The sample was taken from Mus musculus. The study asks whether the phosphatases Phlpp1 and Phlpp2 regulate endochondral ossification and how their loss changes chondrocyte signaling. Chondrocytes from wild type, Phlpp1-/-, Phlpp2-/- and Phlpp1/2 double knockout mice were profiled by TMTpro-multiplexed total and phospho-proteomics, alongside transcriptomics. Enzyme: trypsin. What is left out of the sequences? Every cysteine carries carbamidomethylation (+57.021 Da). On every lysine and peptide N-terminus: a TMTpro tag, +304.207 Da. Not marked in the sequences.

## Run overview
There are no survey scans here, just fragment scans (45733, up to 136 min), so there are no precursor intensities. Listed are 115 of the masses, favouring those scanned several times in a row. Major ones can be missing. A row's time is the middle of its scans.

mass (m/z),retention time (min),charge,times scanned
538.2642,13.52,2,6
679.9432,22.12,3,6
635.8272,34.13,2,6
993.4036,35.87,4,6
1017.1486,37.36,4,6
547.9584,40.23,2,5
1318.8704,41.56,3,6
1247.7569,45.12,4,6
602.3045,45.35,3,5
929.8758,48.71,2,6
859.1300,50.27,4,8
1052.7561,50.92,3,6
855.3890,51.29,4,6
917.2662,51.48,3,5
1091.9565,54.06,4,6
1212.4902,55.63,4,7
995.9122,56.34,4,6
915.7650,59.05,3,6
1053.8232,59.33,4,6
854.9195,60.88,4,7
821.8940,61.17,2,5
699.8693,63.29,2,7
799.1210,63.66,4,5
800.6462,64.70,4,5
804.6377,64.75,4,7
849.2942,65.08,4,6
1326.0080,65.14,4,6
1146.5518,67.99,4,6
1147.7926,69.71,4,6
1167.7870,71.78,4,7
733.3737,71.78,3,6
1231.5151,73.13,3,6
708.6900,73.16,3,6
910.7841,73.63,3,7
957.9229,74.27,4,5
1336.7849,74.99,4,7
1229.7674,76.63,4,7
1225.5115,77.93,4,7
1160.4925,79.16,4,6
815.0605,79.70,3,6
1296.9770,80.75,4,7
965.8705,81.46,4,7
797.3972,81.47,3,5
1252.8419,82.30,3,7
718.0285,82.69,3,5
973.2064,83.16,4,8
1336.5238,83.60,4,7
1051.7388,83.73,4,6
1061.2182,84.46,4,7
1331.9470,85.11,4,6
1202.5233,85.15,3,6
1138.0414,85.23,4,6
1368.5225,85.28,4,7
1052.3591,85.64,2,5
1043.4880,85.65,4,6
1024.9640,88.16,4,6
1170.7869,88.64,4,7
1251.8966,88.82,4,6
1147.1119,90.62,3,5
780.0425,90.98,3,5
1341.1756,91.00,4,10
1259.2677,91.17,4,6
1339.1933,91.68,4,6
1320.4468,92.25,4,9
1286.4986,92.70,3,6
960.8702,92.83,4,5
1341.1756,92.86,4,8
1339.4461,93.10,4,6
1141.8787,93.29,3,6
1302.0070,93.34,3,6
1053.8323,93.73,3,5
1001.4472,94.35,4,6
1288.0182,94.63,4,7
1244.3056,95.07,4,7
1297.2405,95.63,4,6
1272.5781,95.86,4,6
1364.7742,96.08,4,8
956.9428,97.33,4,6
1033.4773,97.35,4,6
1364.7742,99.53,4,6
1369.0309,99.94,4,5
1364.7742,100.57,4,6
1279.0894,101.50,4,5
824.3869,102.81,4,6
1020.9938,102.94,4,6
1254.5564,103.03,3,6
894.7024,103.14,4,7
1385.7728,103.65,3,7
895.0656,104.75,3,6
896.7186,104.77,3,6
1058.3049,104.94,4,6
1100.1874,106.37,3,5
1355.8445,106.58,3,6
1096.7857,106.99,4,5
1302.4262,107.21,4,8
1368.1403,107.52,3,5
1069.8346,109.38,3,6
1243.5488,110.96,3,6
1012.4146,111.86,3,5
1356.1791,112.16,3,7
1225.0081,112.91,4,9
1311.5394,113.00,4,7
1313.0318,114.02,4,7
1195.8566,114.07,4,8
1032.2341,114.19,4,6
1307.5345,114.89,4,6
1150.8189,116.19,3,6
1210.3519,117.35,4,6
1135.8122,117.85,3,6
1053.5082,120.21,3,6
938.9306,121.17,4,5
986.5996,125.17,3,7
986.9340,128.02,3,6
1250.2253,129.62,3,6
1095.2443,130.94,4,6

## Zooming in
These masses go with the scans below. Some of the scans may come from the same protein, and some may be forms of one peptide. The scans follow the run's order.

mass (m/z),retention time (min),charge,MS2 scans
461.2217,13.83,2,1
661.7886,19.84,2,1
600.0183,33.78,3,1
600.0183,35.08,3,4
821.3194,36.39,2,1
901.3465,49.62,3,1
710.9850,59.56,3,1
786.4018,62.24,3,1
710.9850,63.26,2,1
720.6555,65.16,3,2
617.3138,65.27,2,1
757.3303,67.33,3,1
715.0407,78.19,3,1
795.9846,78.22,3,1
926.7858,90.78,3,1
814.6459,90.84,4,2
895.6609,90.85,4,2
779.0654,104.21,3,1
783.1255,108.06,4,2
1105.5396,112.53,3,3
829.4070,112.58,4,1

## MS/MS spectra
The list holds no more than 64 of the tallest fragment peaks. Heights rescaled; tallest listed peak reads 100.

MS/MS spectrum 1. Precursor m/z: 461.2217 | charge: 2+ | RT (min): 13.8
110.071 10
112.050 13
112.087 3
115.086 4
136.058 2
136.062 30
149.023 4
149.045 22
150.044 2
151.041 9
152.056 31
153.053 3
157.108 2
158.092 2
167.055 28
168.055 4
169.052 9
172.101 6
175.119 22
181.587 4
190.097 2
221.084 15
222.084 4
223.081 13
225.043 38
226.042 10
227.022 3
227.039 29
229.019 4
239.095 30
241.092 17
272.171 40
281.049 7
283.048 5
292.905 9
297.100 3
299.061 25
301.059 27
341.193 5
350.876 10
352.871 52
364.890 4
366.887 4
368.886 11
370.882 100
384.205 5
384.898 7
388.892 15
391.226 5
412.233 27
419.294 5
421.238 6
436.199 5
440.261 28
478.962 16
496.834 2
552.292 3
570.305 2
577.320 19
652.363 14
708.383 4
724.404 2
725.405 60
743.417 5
Potential peptides: none found

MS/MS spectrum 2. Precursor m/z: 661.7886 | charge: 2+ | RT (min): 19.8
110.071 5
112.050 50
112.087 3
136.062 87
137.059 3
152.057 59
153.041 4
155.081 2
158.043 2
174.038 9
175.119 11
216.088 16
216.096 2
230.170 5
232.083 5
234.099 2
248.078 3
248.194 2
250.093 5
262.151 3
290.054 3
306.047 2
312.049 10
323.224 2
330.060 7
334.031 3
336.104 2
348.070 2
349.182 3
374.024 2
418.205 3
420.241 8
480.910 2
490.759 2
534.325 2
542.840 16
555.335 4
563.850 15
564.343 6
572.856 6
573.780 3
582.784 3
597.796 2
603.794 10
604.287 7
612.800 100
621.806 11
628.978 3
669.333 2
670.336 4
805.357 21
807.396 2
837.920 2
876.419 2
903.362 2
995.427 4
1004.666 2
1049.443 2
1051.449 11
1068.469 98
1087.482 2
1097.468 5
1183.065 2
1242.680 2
Potential peptides:
  DYSHS(+79.97)SSR [0.95]
Protein: RNA binding motif protein, X-linked-like-1 (Rbmxl1, Q91VM5)
Ions assigned: 175.119 -> y_1 | 262.151 -> y_2 | 349.182 -> y_3 | 420.241 -> b_1 | 670.336 -> b_3 | 807.396 -> b_4 | 418.205 -> y_4-98 | 805.357 -> y_7-98 | 876.419 -> b_5-98 | 612.800 -> parent-98^2+ | 110.071 -> imm H | 112.087 -> imm R-17

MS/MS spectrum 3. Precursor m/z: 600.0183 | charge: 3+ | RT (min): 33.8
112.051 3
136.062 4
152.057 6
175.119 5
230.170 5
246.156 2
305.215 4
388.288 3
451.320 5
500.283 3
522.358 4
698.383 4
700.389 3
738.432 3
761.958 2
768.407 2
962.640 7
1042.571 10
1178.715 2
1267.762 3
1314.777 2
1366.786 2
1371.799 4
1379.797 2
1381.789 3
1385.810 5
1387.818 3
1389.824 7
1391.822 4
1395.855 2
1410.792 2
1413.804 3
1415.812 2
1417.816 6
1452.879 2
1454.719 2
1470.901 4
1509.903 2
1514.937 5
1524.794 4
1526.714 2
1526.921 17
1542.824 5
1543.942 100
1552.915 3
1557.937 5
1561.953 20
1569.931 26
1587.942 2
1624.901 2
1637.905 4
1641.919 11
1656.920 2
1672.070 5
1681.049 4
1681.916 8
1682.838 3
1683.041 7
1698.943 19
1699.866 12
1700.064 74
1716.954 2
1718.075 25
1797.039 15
Potential peptides:
  RKS(+79.97)SEAK [0.90]
Protein: FACT complex subunit SSRP1 (Ssrp1, Q08943)
Ions assigned: 451.320 -> y_1 | 522.358 -> y_2 | 738.432 -> y_4 | 962.640 -> b_3-98 | 1178.715 -> b_5-98 | 305.215 -> tag ion

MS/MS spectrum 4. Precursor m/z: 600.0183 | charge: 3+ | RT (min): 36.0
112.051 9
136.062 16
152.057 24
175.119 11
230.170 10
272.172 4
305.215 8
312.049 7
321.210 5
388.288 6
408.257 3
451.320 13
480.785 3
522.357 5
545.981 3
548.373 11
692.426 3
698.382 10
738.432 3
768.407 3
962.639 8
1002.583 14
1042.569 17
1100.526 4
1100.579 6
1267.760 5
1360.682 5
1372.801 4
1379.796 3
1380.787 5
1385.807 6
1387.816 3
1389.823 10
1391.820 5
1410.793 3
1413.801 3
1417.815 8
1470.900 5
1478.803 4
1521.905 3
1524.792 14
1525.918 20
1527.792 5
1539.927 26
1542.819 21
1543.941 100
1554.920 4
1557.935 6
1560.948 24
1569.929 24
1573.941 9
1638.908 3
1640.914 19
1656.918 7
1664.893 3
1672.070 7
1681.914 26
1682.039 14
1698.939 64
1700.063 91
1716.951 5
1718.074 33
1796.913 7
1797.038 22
Same precursor as scan 3, but 2 min later. Recurring here: scan 3's y_1, y_2 and y_4.
Potential peptides:
  RKS(+79.97)SEAK [0.90]
Protein: FACT complex subunit SSRP1 (Ssrp1, Q08943)
Ions assigned: 451.320 -> y_1 | 522.357 -> y_2 | 738.432 -> y_4 | 962.639 -> b_3-98 | 305.215 -> tag ion

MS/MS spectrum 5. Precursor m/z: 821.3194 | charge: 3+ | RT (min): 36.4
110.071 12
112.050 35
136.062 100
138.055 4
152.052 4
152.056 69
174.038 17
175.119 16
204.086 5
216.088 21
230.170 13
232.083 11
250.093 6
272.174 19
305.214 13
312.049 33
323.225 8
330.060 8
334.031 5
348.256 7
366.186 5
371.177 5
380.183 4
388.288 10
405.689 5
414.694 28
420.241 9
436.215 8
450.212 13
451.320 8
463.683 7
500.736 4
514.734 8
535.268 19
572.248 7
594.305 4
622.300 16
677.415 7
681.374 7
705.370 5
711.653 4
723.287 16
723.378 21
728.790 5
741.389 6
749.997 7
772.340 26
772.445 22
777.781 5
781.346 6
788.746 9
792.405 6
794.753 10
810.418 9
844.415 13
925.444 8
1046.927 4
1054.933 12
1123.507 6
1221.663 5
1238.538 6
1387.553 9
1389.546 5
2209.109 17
Potential peptides:
  GGYMDDGGY(+79.97)SMNFN(+0.98)MSSSR at M+1 [0.25]
  GGYMDDGGY(+79.97)SMN(+0.98)FNMSSSR at M+1 [0.05]
  other [0.70]
Protein: RNA binding motif protein, X-linked-like-1 (Rbmxl1, Q91VM5), if the peptide is right
Ions assigned for the first candidate: 175.119 -> y_1 | 436.215 -> y_4 | 463.683 -> y_8-17^2+ | 305.214 -> tag ion

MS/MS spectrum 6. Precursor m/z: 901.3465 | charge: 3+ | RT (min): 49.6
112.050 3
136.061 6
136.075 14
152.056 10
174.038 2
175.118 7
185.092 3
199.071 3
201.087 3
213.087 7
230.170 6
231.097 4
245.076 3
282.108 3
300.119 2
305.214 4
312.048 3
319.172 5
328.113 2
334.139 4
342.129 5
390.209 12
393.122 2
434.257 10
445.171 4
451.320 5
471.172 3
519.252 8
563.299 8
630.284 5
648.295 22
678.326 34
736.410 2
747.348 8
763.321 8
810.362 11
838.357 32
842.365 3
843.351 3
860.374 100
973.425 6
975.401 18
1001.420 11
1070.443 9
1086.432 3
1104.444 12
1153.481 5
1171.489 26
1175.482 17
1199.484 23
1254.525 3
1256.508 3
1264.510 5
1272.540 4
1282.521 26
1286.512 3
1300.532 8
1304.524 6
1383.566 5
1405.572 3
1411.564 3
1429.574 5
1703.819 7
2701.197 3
Potential peptides:
  EEDCYS(+79.97)ETEAEDPDEEAGSR [0.98]
Protein: Connector enhancer of kinase suppressor of Ras 1 (Cnksr1, A2A9K7)
Ions assigned: 175.118 -> y_1 | 319.172 -> y_3 | 390.209 -> y_4 | 519.252 -> y_5 | 648.295 -> y_6 | 763.321 -> y_7 | 860.374 -> y_8 | 975.401 -> y_9 | 1104.444 -> y_10 | 1175.482 -> y_11 | 1304.524 -> y_12 | 1405.572 -> y_13 | 434.257 -> b_1 | 563.299 -> b_2 | 678.326 -> b_3 | 838.357 -> b_4 | 1001.420 -> b_5 | 630.284 -> y_6-18 | 842.365 -> y_8-18 | 843.351 -> y_8-17 | 1086.432 -> y_10-18 | 1286.512 -> y_12-18 | 1070.443 -> b_6-98 | 1199.484 -> b_7-98 | 1300.532 -> b_8-98 | 1429.574 -> b_9-98 | 810.362 -> a_4 | 973.425 -> a_5 | 185.092 -> DP-28 internal | 201.087 -> EA internal | 213.087 -> DP internal | 231.097 -> ET internal | 245.076 -> ED internal | 328.113 -> DPD internal | 342.129 -> EDP internal | 471.172 -> PDEE internal | 136.075 -> imm Y | 305.214 -> tag ion

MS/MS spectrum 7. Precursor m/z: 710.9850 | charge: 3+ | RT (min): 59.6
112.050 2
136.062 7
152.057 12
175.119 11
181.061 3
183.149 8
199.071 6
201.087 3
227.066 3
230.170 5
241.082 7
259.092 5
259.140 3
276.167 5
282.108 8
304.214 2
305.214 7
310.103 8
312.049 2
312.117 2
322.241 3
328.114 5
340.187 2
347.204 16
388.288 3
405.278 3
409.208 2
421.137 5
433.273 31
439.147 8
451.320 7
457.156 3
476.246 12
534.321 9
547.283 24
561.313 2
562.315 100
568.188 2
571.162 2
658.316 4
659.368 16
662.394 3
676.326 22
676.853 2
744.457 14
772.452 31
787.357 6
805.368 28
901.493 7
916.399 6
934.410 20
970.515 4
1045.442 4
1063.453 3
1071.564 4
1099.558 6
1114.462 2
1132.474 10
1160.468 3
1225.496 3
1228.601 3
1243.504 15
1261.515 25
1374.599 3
Potential peptides:
  QEPIES(+79.97)EEEEAEATR [0.99]
Protein: Histone deacetylase 4 (Hdac4, Q6NZM9)
Ions assigned: 175.119 -> y_1 | 276.167 -> y_2 | 347.204 -> y_3 | 476.246 -> y_4 | 547.283 -> y_5 | 676.326 -> y_6 | 805.368 -> y_7 | 934.410 -> y_8 | 1063.453 -> y_9 | 433.273 -> b_1 | 562.315 -> b_2 | 659.368 -> b_3 | 772.452 -> b_4 | 901.493 -> b_5 | 259.140 -> y_2-17 | 658.316 -> y_6-18 | 787.357 -> y_7-18 | 916.399 -> y_8-18 | 1045.442 -> y_9-18 | 1132.474 -> y_10-98 | 1261.515 -> y_11-98 | 1374.599 -> y_12-98 | 970.515 -> b_6-98 | 1099.558 -> b_7-98 | 1228.601 -> b_8-98 | 405.278 -> a_1 | 534.321 -> a_2 | 744.457 -> a_4 | 201.087 -> EA internal | 241.082 -> EE-18 internal | 259.092 -> EE internal | 340.187 -> EPI internal | 305.214 -> tag ion

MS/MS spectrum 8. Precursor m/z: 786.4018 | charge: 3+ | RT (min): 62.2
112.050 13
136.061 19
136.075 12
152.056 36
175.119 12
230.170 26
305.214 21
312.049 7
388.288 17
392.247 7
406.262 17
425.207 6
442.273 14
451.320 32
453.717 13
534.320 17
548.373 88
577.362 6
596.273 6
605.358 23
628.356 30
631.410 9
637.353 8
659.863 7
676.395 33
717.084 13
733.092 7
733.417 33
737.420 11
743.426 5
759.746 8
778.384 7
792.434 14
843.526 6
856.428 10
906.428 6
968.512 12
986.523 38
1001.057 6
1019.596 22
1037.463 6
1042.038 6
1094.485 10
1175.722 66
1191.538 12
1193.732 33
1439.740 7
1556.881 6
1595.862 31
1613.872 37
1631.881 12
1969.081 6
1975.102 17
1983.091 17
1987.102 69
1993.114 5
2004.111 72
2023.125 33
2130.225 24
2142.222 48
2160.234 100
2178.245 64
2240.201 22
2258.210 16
Potential peptides:
  TQAAGPSS(+79.97)PPRPPT(+79.97)PK [0.85]
  TQAAGPS(+79.97)SPPRPPT(+79.97)PK [0.10]
Protein: DNA repair protein XRCC1 (Xrcc1, Q60596)
Ions assigned for the first candidate: 451.320 -> y_1 | 548.373 -> y_2 | 637.353 -> y_8^2+ | 406.262 -> b_1 | 534.320 -> b_2 | 605.358 -> b_3 | 676.395 -> b_4 | 733.417 -> b_5 | 631.410 -> y_3-98 | 1175.722 -> y_8-98 | 986.523 -> b_8-98 | 856.428 -> b_14-98^2+ | 577.362 -> a_3 | 305.214 -> tag ion

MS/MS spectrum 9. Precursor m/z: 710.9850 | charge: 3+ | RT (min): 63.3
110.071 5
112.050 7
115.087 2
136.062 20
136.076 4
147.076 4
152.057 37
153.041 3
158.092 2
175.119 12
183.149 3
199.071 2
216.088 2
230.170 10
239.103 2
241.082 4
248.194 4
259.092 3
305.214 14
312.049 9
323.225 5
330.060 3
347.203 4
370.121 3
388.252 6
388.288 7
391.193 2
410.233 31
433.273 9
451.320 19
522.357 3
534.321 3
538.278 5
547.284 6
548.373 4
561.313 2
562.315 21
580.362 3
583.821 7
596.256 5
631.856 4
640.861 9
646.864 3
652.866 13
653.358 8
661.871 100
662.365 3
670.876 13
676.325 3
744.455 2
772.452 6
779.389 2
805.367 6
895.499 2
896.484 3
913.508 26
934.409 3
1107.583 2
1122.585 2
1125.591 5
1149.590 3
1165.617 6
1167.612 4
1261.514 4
Same precursor as scan 7, but 4 min later. Shared peaks include scan 7's b_2, b_4, y_1, y_3, y_5, y_6, y_7 and y_8.
Potential peptides:
  QEPIES(+79.97)EEEEAEATR [0.90]
Protein: Histone deacetylase 4 (Hdac4, Q6NZM9)
Ions assigned: 175.119 -> y_1 | 347.203 -> y_3 | 547.284 -> y_5 | 676.325 -> y_6 | 805.367 -> y_7 | 934.409 -> y_8 | 433.273 -> b_1 | 562.315 -> b_2 | 772.452 -> b_4 | 158.092 -> y_1-17 | 1261.514 -> y_11-98 | 534.321 -> a_2 | 744.455 -> a_4 | 305.214 -> tag ion

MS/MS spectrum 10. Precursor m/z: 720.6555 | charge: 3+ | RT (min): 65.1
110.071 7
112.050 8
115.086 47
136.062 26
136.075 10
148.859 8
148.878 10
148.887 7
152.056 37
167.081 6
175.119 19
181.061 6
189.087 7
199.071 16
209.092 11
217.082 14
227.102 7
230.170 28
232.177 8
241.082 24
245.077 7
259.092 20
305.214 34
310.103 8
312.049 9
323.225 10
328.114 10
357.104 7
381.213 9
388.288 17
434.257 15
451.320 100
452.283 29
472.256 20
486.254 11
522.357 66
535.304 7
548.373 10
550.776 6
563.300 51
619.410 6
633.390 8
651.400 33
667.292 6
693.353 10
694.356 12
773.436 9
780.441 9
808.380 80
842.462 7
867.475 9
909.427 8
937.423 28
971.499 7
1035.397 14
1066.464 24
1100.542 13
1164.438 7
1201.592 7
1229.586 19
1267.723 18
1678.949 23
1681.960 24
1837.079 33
Potential peptides:
  FGS(+79.97)DDEEESEEAK [0.99]
Protein: Elongation factor 1-beta (Eef1b, O70251)
Ions assigned: 451.320 -> y_1 | 522.357 -> y_2 | 651.400 -> y_3 | 780.441 -> y_4 | 867.475 -> y_5 | 452.283 -> b_1 | 1035.397 -> b_6 | 1164.438 -> b_7 | 633.390 -> y_3-18 | 693.353 -> b_4-98 | 808.380 -> b_5-98 | 937.423 -> b_6-98 | 1066.464 -> b_7-98 | 305.214 -> tag ion

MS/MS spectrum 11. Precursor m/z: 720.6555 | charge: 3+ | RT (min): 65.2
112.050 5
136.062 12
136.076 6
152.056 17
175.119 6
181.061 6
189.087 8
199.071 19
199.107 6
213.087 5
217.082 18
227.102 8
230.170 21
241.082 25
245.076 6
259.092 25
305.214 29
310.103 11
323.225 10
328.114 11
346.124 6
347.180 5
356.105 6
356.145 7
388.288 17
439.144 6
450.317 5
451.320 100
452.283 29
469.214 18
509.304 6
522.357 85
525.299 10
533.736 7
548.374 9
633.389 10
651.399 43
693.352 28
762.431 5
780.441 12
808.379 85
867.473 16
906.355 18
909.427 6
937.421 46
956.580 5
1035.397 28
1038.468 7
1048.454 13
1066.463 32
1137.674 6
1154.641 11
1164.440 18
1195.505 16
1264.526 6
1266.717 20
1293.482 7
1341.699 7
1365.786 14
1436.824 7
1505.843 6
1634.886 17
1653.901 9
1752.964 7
The same precursor as scan 10 and at about the same time. The peaks in common include scan 10's b_1, b_6, b_7, y_1, y_2, y_3, y_4 and y_5.
Potential peptides:
  FGS(+79.97)DDEEESEEAK [0.99]
Protein: Elongation factor 1-beta (Eef1b, O70251)
Ions assigned: 451.320 -> y_1 | 522.357 -> y_2 | 651.399 -> y_3 | 780.441 -> y_4 | 867.473 -> y_5 | 452.283 -> b_1 | 509.304 -> b_2 | 906.355 -> b_5 | 1035.397 -> b_6 | 1164.440 -> b_7 | 1293.482 -> b_8 | 633.389 -> y_3-18 | 762.431 -> y_4-18 | 693.352 -> b_4-98 | 808.379 -> b_5-98 | 937.421 -> b_6-98 | 1066.463 -> b_7-98 | 1195.505 -> b_8-98 | 189.087 -> ES-28 internal | 199.071 -> ES-18 internal | 217.082 -> ES internal | 241.082 -> EE-18 internal | 245.076 -> DE internal | 259.092 -> EE internal | 328.114 -> EES-18 internal | 346.124 -> EES internal | 305.214 -> tag ion

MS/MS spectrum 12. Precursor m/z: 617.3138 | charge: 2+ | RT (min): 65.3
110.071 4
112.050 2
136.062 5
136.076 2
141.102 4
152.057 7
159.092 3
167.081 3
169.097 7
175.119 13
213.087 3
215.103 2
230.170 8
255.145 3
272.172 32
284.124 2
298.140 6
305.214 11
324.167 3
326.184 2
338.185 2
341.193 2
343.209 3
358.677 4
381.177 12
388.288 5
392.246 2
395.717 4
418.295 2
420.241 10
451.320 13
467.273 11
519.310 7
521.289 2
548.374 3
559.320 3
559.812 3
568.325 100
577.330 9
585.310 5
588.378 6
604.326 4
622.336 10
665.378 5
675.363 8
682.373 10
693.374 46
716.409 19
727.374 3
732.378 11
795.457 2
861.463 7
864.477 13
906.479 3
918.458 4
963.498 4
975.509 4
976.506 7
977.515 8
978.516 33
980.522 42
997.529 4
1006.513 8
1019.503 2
Potential peptides:
  DVYLS(+79.97)PR [0.99]
Protein: RNA binding motif protein, X-linked-like-1 (Rbmxl1, Q91VM5) (or a close relative)
Ions assigned: 175.119 -> y_1 | 272.172 -> y_2 | 420.241 -> b_1 | 519.310 -> b_2 | 682.373 -> b_3 | 795.457 -> b_4 | 255.145 -> y_2-17 | 341.193 -> y_3-98 | 716.409 -> y_6-98 | 864.477 -> b_5-98 | 392.246 -> a_1 | 568.325 -> parent-98^2+ | 136.076 -> imm Y | 305.214 -> tag ion

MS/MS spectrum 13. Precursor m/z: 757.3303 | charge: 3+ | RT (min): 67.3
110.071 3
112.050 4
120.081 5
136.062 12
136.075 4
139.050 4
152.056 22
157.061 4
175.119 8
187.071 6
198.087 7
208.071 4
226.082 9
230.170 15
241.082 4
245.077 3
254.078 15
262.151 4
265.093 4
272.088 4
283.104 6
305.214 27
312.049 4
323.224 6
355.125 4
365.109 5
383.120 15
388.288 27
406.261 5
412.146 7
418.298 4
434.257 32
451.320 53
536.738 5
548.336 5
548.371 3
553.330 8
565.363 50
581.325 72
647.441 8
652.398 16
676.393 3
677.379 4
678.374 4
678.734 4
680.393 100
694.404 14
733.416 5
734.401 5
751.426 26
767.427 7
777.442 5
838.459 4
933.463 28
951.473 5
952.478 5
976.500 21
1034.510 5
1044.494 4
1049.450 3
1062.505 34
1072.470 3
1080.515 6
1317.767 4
Potential peptides:
  EFVSS(+79.97)DES(+79.97)SSGENK [0.55]
  EFVSS(+79.97)DESS(+79.97)SGENK [0.40]
Protein: FACT complex subunit SSRP1 (Ssrp1, Q08943)
Ions assigned for the first candidate: 451.320 -> y_1 | 565.363 -> y_2 | 694.404 -> y_3 | 751.426 -> y_4 | 838.459 -> y_5 | 434.257 -> b_1 | 581.325 -> b_2 | 680.393 -> b_3 | 767.427 -> b_4 | 1049.450 -> b_6 | 548.336 -> y_2-17 | 676.393 -> y_3-18 | 677.379 -> y_3-17 | 733.416 -> y_4-18 | 734.401 -> y_4-17 | 951.473 -> b_6-98 | 1080.515 -> b_7-98 | 406.261 -> a_1 | 553.330 -> a_2 | 652.398 -> a_3 | 187.071 -> GE internal | 245.077 -> DE internal | 120.081 -> imm F | 305.214 -> tag ion | 952.478 -> b_6-98 iso1

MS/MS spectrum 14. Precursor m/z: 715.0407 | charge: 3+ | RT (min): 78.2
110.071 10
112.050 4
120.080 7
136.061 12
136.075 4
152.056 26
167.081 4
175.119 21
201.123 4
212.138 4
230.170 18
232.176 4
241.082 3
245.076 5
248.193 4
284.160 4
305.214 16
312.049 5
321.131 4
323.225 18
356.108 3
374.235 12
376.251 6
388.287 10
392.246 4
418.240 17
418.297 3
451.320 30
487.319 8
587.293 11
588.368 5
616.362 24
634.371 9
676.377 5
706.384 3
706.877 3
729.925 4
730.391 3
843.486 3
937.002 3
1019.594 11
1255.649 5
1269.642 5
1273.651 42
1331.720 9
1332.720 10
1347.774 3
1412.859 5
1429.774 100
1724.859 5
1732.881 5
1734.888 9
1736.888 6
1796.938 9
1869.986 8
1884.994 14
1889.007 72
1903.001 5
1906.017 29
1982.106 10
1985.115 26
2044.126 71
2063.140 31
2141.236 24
Potential peptides:
  S(+79.97)LEPPSEKPWER [0.85]
  SLEPPS(+79.97)EKPWER [0.10]
Protein: Gem-associated protein 8 (Gemin8, Q8BHE1)
Ions assigned for the first candidate: 175.119 -> y_1 | 587.293 -> y_4 | 1019.594 -> y_5 | 1332.720 -> y_8 | 1429.774 -> y_9 | 706.384 -> y_9-18^2+ | 706.877 -> y_9-17^2+ | 487.319 -> b_2-98 | 616.362 -> b_3-98 | 729.925 -> b_8-98^2+ | 843.486 -> PPSEK internal | 305.214 -> tag ion

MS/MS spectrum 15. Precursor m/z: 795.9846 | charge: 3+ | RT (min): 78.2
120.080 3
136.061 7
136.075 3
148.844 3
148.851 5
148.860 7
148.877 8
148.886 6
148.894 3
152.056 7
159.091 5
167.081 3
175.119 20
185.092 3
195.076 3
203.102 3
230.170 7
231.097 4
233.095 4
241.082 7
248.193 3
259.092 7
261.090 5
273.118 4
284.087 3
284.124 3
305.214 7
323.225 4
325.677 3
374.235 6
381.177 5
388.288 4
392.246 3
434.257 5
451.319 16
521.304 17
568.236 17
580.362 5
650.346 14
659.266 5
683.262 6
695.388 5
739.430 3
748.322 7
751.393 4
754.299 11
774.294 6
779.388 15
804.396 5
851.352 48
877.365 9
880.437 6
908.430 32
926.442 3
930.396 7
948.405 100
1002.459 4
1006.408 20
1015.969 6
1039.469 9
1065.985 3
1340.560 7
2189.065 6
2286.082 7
Potential peptides:
  S(+79.97)FEEEMEGDPPADYDDR [0.99]
Protein: Exostosin-like 3 (Extl3, Q9WVL6)
Ions assigned: 175.119 -> y_1 | 568.236 -> y_4 | 683.262 -> y_5 | 754.299 -> y_6 | 851.352 -> y_7 | 948.405 -> y_8 | 748.322 -> b_3 | 877.365 -> b_4 | 1006.408 -> b_5 | 273.118 -> y_2-17 | 930.396 -> y_8-18 | 521.304 -> b_2-98 | 650.346 -> b_3-98 | 779.388 -> b_4-98 | 908.430 -> b_5-98 | 1039.469 -> b_6-98 | 1340.560 -> b_9-98 | 231.097 -> EE-28 internal | 233.095 -> EM-28 internal | 241.082 -> EE-18 internal | 259.092 -> EE internal | 261.090 -> EM internal | 284.124 -> PAD internal | 381.177 -> DPPA internal | 659.266 -> PPADYD internal | 120.080 -> imm F | 136.075 -> imm Y | 305.214 -> tag ion

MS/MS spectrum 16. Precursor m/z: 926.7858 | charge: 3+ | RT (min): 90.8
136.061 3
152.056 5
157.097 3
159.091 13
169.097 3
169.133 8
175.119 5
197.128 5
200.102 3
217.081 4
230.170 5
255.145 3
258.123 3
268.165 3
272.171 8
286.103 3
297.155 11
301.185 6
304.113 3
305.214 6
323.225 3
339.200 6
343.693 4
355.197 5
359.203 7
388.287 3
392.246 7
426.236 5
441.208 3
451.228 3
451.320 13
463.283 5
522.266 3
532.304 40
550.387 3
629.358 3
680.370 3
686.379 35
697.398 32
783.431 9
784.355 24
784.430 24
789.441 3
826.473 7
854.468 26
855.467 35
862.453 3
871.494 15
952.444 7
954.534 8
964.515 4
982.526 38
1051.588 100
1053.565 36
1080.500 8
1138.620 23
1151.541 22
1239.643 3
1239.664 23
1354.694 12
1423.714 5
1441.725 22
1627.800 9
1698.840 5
Potential peptides:
  SAS(+79.97)PGPAQAWSDTSPVASPLQSPR [0.99]
Protein: Connector enhancer of kinase suppressor of Ras 1 (Cnksr1, A2A9K7)
Ions assigned: 175.119 -> y_1 | 272.171 -> y_2 | 359.203 -> y_3 | 697.398 -> y_6 | 784.430 -> y_7 | 855.467 -> y_8 | 954.534 -> y_9 | 1051.588 -> y_10 | 1138.620 -> y_11 | 1239.664 -> y_12 | 1354.694 -> y_13 | 1441.725 -> y_14 | 1627.800 -> y_15 | 1698.840 -> y_16 | 392.246 -> b_1 | 463.283 -> b_2 | 784.355 -> b_5 | 952.444 -> b_7 | 1080.500 -> b_8 | 1151.541 -> b_9 | 255.145 -> y_2-17 | 680.370 -> y_6-17 | 1423.714 -> y_14-18 | 532.304 -> b_3-98 | 629.358 -> b_4-98 | 686.379 -> b_5-98 | 783.431 -> b_6-98 | 854.468 -> b_7-98 | 982.526 -> b_8-98 | 1053.565 -> b_9-98 | 1239.643 -> b_10-98 | 169.097 -> PA internal | 169.133 -> PV-28 internal | 197.128 -> PV internal | 200.102 -> AQ internal | 217.081 -> DT internal | 258.123 -> AW internal | 268.165 -> PVA internal | 286.103 -> SDT-18 internal | 297.155 -> PAQ internal | 304.113 -> SDT internal | 339.200 -> PLQ internal | 355.197 -> SPVA internal | 426.236 -> SPLQ internal | 451.228 -> PGPAQ internal | 522.266 -> PGPAQA internal | 159.091 -> imm W | 305.214 -> tag ion

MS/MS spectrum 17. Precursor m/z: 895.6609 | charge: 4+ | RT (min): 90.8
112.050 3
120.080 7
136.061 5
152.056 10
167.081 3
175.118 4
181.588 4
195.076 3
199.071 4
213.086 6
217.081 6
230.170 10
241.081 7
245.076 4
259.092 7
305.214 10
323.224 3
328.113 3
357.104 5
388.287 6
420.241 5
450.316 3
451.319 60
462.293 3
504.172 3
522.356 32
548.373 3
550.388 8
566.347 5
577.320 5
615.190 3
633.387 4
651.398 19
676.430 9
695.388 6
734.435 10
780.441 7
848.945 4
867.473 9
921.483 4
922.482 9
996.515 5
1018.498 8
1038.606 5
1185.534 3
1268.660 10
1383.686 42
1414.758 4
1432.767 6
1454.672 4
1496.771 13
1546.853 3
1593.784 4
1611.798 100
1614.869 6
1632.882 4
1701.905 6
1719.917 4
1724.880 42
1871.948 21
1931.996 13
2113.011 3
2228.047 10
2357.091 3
Relative to scan 10, the neutral mass is about 1419.67 Da heavier. Recurring here: scan 10's y_1, y_2, y_3, y_4 and y_5. Shifted by that mass: scan 10's b_1 to 1871.948 (b_11 here).
Potential peptides:
  DAKDDDDIDLFGS(+79.97)DDEEESEEAK [0.99]
Protein: Elongation factor 1-beta (Eef1b, O70251)
Ions assigned: 451.319 -> y_1 | 522.356 -> y_2 | 651.398 -> y_3 | 780.441 -> y_4 | 867.473 -> y_5 | 996.515 -> y_6 | 420.241 -> b_1 | 462.293 -> b_3^2+ | 1038.606 -> b_4 | 577.320 -> b_5^2+ | 1268.660 -> b_6 | 1383.686 -> b_7 | 1496.771 -> b_8 | 1611.798 -> b_9 | 1724.880 -> b_10 | 1871.948 -> b_11 | 633.387 -> y_3-18 | 1593.784 -> b_9-18 | 2113.011 -> b_14-98 | 2228.047 -> b_15-98 | 2357.091 -> b_16-98 | 199.071 -> ES-18 internal | 217.081 -> ES internal | 241.081 -> EE-18 internal | 245.076 -> DE internal | 259.092 -> EE internal | 120.080 -> imm F | 305.214 -> tag ion

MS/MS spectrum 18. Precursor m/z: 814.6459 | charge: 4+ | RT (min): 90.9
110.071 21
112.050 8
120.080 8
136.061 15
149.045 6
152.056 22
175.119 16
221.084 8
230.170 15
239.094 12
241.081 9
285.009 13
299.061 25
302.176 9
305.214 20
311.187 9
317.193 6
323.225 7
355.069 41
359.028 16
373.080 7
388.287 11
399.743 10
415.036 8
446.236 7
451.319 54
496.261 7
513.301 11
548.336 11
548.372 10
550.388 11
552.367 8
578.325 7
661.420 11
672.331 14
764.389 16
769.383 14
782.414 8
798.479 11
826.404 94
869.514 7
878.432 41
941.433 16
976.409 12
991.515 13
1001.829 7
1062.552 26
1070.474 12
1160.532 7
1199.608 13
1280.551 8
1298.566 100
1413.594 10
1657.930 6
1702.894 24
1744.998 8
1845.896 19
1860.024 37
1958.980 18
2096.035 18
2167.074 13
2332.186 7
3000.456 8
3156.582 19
Potential peptides:
  FGS(+79.97)ADNIAHLKDPMEDGPPEEAAR [0.99]
Protein: Transmembrane and coiled-coil domains protein 2 (Tmcc2, Q80W04)
Ions assigned: 175.119 -> y_1 | 317.193 -> y_3 | 446.236 -> y_4 | 672.331 -> y_6 | 769.383 -> y_7 | 826.404 -> y_8 | 941.433 -> y_9 | 1070.474 -> y_10 | 1298.566 -> y_12 | 1413.594 -> y_13 | 1845.896 -> y_14 | 1958.980 -> y_15 | 2096.035 -> y_16 | 2167.074 -> y_17 | 976.409 -> b_6 | 1160.532 -> b_8 | 578.325 -> b_3-98 | 764.389 -> b_5-98 | 878.432 -> b_6-98 | 991.515 -> b_7-98 | 1062.552 -> b_8-98 | 1199.608 -> b_9-98 | 1280.551 -> b_9-17 | 1744.998 -> b_11-98 | 1860.024 -> b_12-98 | 2332.186 -> b_16-98 | 548.336 -> KD internal | 661.420 -> LKD internal | 798.479 -> HLKD internal | 110.071 -> imm H | 120.080 -> imm F | 305.214 -> tag ion

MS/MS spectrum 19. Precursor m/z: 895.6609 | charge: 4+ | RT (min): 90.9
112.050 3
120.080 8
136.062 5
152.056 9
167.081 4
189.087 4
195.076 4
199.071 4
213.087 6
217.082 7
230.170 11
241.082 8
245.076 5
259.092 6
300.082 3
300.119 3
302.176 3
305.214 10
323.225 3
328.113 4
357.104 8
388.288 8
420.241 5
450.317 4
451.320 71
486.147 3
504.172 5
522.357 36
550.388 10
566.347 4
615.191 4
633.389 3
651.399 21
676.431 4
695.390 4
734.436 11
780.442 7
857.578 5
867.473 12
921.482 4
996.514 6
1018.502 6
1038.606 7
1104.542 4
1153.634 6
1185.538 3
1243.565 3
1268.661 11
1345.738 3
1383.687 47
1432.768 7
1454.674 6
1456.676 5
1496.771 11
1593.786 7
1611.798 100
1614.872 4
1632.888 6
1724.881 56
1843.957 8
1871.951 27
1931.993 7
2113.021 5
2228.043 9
Same precursor as scan 17 and at about the same time. Recurring here: that scan's b_10, b_11, y_1, y_2, y_3, y_4, y_5 and y_6.
Potential peptides:
  DAKDDDDIDLFGS(+79.97)DDEEESEEAK [0.99]
Protein: Elongation factor 1-beta (Eef1b, O70251)
Ions assigned: 451.320 -> y_1 | 522.357 -> y_2 | 651.399 -> y_3 | 780.442 -> y_4 | 867.473 -> y_5 | 996.514 -> y_6 | 420.241 -> b_1 | 1038.606 -> b_4 | 1153.634 -> b_5 | 1268.661 -> b_6 | 1383.687 -> b_7 | 1496.771 -> b_8 | 1611.798 -> b_9 | 1724.881 -> b_10 | 1871.951 -> b_11 | 633.389 -> y_3-18 | 1593.786 -> b_9-18 | 2113.021 -> b_14-98 | 2228.043 -> b_15-98 | 1243.565 -> b_17-98^2+ | 1843.957 -> a_11 | 189.087 -> ES-28 internal | 199.071 -> ES-18 internal | 217.082 -> ES internal | 241.082 -> EE-18 internal | 245.076 -> DE internal | 259.092 -> EE internal | 120.080 -> imm F | 305.214 -> tag ion

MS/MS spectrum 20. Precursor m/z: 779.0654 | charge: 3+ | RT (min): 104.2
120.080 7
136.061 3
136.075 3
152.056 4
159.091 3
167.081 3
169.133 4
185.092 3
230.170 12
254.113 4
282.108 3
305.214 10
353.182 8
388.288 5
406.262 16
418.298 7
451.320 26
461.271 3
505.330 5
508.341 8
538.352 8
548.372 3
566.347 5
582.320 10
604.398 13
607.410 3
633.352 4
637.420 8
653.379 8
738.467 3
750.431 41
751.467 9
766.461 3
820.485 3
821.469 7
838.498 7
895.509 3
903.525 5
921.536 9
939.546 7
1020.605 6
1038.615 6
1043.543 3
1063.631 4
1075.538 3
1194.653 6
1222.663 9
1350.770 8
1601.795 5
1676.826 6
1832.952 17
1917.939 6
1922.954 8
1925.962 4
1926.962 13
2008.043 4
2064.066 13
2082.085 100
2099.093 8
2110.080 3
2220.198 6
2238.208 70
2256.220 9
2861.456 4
Potential peptides:
  TPS(+79.97)EADRWLEEVSK [0.90]
Protein: Protein numb homolog (Numb, Q9QZS3)
Ions assigned: 451.320 -> y_1 | 538.352 -> y_2 | 637.420 -> y_3 | 766.461 -> y_4 | 895.509 -> y_5 | 1350.770 -> y_8 | 406.262 -> b_1 | 1043.543 -> b_7-98 | 159.091 -> imm W | 305.214 -> tag ion

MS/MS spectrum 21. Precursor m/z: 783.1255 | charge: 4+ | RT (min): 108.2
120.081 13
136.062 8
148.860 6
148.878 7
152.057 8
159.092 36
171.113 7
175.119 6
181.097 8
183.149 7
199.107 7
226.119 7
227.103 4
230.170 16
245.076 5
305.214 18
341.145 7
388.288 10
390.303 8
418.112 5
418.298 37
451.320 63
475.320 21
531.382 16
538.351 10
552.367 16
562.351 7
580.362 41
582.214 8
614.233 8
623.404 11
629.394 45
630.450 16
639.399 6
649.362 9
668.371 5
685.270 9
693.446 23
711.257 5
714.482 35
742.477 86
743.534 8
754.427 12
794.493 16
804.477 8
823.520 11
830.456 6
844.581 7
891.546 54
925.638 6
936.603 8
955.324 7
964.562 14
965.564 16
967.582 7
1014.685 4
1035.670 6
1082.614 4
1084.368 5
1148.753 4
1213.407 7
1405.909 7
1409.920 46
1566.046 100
Potential peptides:
  LGPGLPQDGS(+79.97)DEEDEEWPTLEK [0.99]
Protein: Bystin (Bysl, O54825)
Ions assigned: 451.320 -> y_1 | 580.362 -> y_2 | 693.446 -> y_3 | 794.493 -> y_4 | 891.546 -> y_5 | 418.298 -> b_1 | 475.320 -> b_2 | 629.394 -> b_4 | 742.477 -> b_5 | 967.582 -> b_7 | 1082.614 -> b_8 | 562.351 -> y_2-18 | 390.303 -> a_1 | 714.482 -> a_5 | 171.113 -> GL internal | 181.097 -> PT-18 internal | 199.107 -> PT internal | 226.119 -> PQ internal | 245.076 -> DE internal | 341.145 -> PQD internal | 159.092 -> imm W | 305.214 -> tag ion

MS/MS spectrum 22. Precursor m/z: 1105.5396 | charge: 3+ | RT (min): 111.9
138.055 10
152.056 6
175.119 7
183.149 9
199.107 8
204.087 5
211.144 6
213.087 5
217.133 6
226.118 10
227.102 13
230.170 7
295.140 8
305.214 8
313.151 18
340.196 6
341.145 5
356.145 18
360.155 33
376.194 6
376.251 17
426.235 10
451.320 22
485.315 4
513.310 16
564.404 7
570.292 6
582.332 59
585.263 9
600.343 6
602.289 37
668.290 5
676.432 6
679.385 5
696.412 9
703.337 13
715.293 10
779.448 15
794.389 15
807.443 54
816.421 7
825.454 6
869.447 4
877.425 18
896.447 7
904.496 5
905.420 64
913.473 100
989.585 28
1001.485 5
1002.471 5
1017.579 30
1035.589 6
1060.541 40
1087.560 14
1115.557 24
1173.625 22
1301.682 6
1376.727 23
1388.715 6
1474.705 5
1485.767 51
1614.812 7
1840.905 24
Potential peptides:
  AHS(+79.97)PQPLPFDPEEPSQLFPLTPENSR [0.99]
Protein: Connector enhancer of kinase suppressor of Ras 1 (Cnksr1, A2A9K7)
Ions assigned: 175.119 -> y_1 | 376.194 -> y_3 | 602.289 -> y_5 | 703.337 -> y_6 | 816.421 -> y_7 | 913.473 -> y_8 | 1060.541 -> y_9 | 1173.625 -> y_10 | 1301.682 -> y_11 | 1388.715 -> y_12 | 1485.767 -> y_13 | 1614.812 -> y_14 | 1840.905 -> y_16 | 376.251 -> b_1 | 513.310 -> b_2 | 905.420 -> b_5 | 1002.471 -> b_6 | 1115.557 -> b_7 | 1474.705 -> b_10 | 585.263 -> y_5-17 | 896.447 -> y_8-17 | 582.332 -> b_3-98 | 679.385 -> b_4-98 | 340.196 -> b_4-98^2+ | 807.443 -> b_5-98 | 904.496 -> b_6-98 | 1017.579 -> b_7-98 | 1376.727 -> b_10-98 | 485.315 -> a_2 | 877.425 -> a_5 | 1087.560 -> a_7 | 183.149 -> PL-28 internal | 199.107 -> TP internal | 211.144 -> PL internal | 213.087 -> DP internal | 226.118 -> PQ internal | 227.102 -> PE internal | 295.140 -> PSQ-18 internal | 313.151 -> PSQ internal | 341.145 -> PEN internal | 356.145 -> PEE internal | 360.155 -> PFD internal | 426.235 -> PSQL internal | 570.292 -> PLPFD internal | 668.290 -> PEEPSQ internal | 715.293 -> PFDPEE internal | 305.214 -> tag ion

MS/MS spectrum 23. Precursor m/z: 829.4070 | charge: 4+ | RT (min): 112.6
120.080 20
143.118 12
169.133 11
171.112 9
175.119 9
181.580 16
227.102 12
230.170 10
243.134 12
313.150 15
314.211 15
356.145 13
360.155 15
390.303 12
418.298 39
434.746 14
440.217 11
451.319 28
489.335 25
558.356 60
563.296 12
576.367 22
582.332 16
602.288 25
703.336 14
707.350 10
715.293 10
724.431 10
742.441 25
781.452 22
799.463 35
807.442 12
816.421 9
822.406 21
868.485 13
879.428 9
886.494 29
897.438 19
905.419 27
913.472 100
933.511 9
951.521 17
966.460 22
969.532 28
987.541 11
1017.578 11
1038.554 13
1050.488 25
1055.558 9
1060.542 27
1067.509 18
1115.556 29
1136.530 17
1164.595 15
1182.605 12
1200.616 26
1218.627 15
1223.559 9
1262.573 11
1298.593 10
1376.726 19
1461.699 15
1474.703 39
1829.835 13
The same neutral mass as scan 22, at another charge. The peaks in common include that scan's b_7, b_10, y_1, y_5, y_6, y_7, y_8 and y_9.
Potential peptides:
  AHS(+79.97)PQPLPFDPEEPSQLFPLTPENSR [0.90]
Protein: Connector enhancer of kinase suppressor of Ras 1 (Cnksr1, A2A9K7)
Ions assigned: 175.119 -> y_1 | 602.288 -> y_5 | 703.336 -> y_6 | 816.421 -> y_7 | 913.472 -> y_8 | 1060.542 -> y_9 | 905.419 -> b_5 | 1115.556 -> b_7 | 1474.703 -> b_10 | 1829.835 -> b_13 | 582.332 -> b_3-98 | 807.442 -> b_5-98 | 1017.578 -> b_7-98 | 1376.726 -> b_10-98 | 1461.699 -> b_23-17^2+ | 313.150 -> PSQ internal | 356.145 -> PEE internal | 360.155 -> PFD internal | 715.293 -> PFDPEE internal | 120.080 -> imm F

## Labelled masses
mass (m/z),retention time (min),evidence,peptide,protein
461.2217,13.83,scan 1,not assigned,-
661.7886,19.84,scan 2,DYSHS(+79.97)SSR,Rbmxl1
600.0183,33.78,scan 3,RKS(+79.97)SEAK,Ssrp1
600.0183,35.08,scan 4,RKS(+79.97)SEAK,Ssrp1
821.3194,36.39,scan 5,GGYMDDGGY(+79.97)SMNFN(+0.98)MSSSR at M+1 (only a guess),"Rbmxl1, if the peptide is right"
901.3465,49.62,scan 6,EEDCYS(+79.97)ETEAEDPDEEAGSR,Cnksr1
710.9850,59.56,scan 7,QEPIES(+79.97)EEEEAEATR,Hdac4
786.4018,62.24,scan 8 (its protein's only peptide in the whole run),TQAAGPSS(+79.97)PPRPPT(+79.97)PK (site uncertain),Xrcc1 (rests on one peptide)
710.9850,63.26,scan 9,QEPIES(+79.97)EEEEAEATR,Hdac4
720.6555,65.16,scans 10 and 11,FGS(+79.97)DDEEESEEAK,Eef1b
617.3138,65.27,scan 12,DVYLS(+79.97)PR,Rbmxl1 (or a close relative)
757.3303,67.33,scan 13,EFVSS(+79.97)DES(+79.97)SSGENK (site uncertain),Ssrp1
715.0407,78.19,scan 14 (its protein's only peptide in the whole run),S(+79.97)LEPPSEKPWER (site uncertain),Gemin8 (rests on one peptide)
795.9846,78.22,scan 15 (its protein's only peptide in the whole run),S(+79.97)FEEEMEGDPPADYDDR,Extl3 (rests on one peptide)
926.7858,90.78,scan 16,SAS(+79.97)PGPAQAWSDTSPVASPLQSPR,Cnksr1
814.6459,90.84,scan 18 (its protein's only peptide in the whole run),FGS(+79.97)ADNIAHLKDPMEDGPPEEAAR,Tmcc2 (rests on one peptide)
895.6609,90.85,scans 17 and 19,DAKDDDDIDLFGS(+79.97)DDEEESEEAK,Eef1b
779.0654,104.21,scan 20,TPS(+79.97)EADRWLEEVSK,Numb
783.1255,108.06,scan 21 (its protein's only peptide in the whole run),LGPGLPQDGS(+79.97)DEEDEEWPTLEK,Bysl (rests on one peptide)
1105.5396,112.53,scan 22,AHS(+79.97)PQPLPFDPEEPSQLFPLTPENSR,Cnksr1
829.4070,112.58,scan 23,AHS(+79.97)PQPLPFDPEEPSQLFPLTPENSR,Cnksr1

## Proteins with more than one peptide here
- Scans 2 and 12: 2 peptides of RNA binding motif protein, X-linked-like-1 (Rbmxl1, Q91VM5). These scans cover residues 201-207 and 242-249 of its 388 residues. 1 of the peptides could also come from a close relative. Scan 5 may belong here too.
- Scans 3, 4 and 13: 2 peptides of FACT complex subunit SSRP1 (Ssrp1, Q08943). These scans cover residues 533-539 and 664-677 of its 708 residues.
- Scans 6, 16, 22 and 23: 3 peptides of Connector enhancer of kinase suppressor of Ras 1 (Cnksr1, A2A9K7). These scans cover residues 500-543 and 670-695 of its 700 residues.
- Scans 10, 11, 17 and 19: 2 peptides of Elongation factor 1-beta (Eef1b, O70251). These scans cover residues 94-116 of its 225 residues.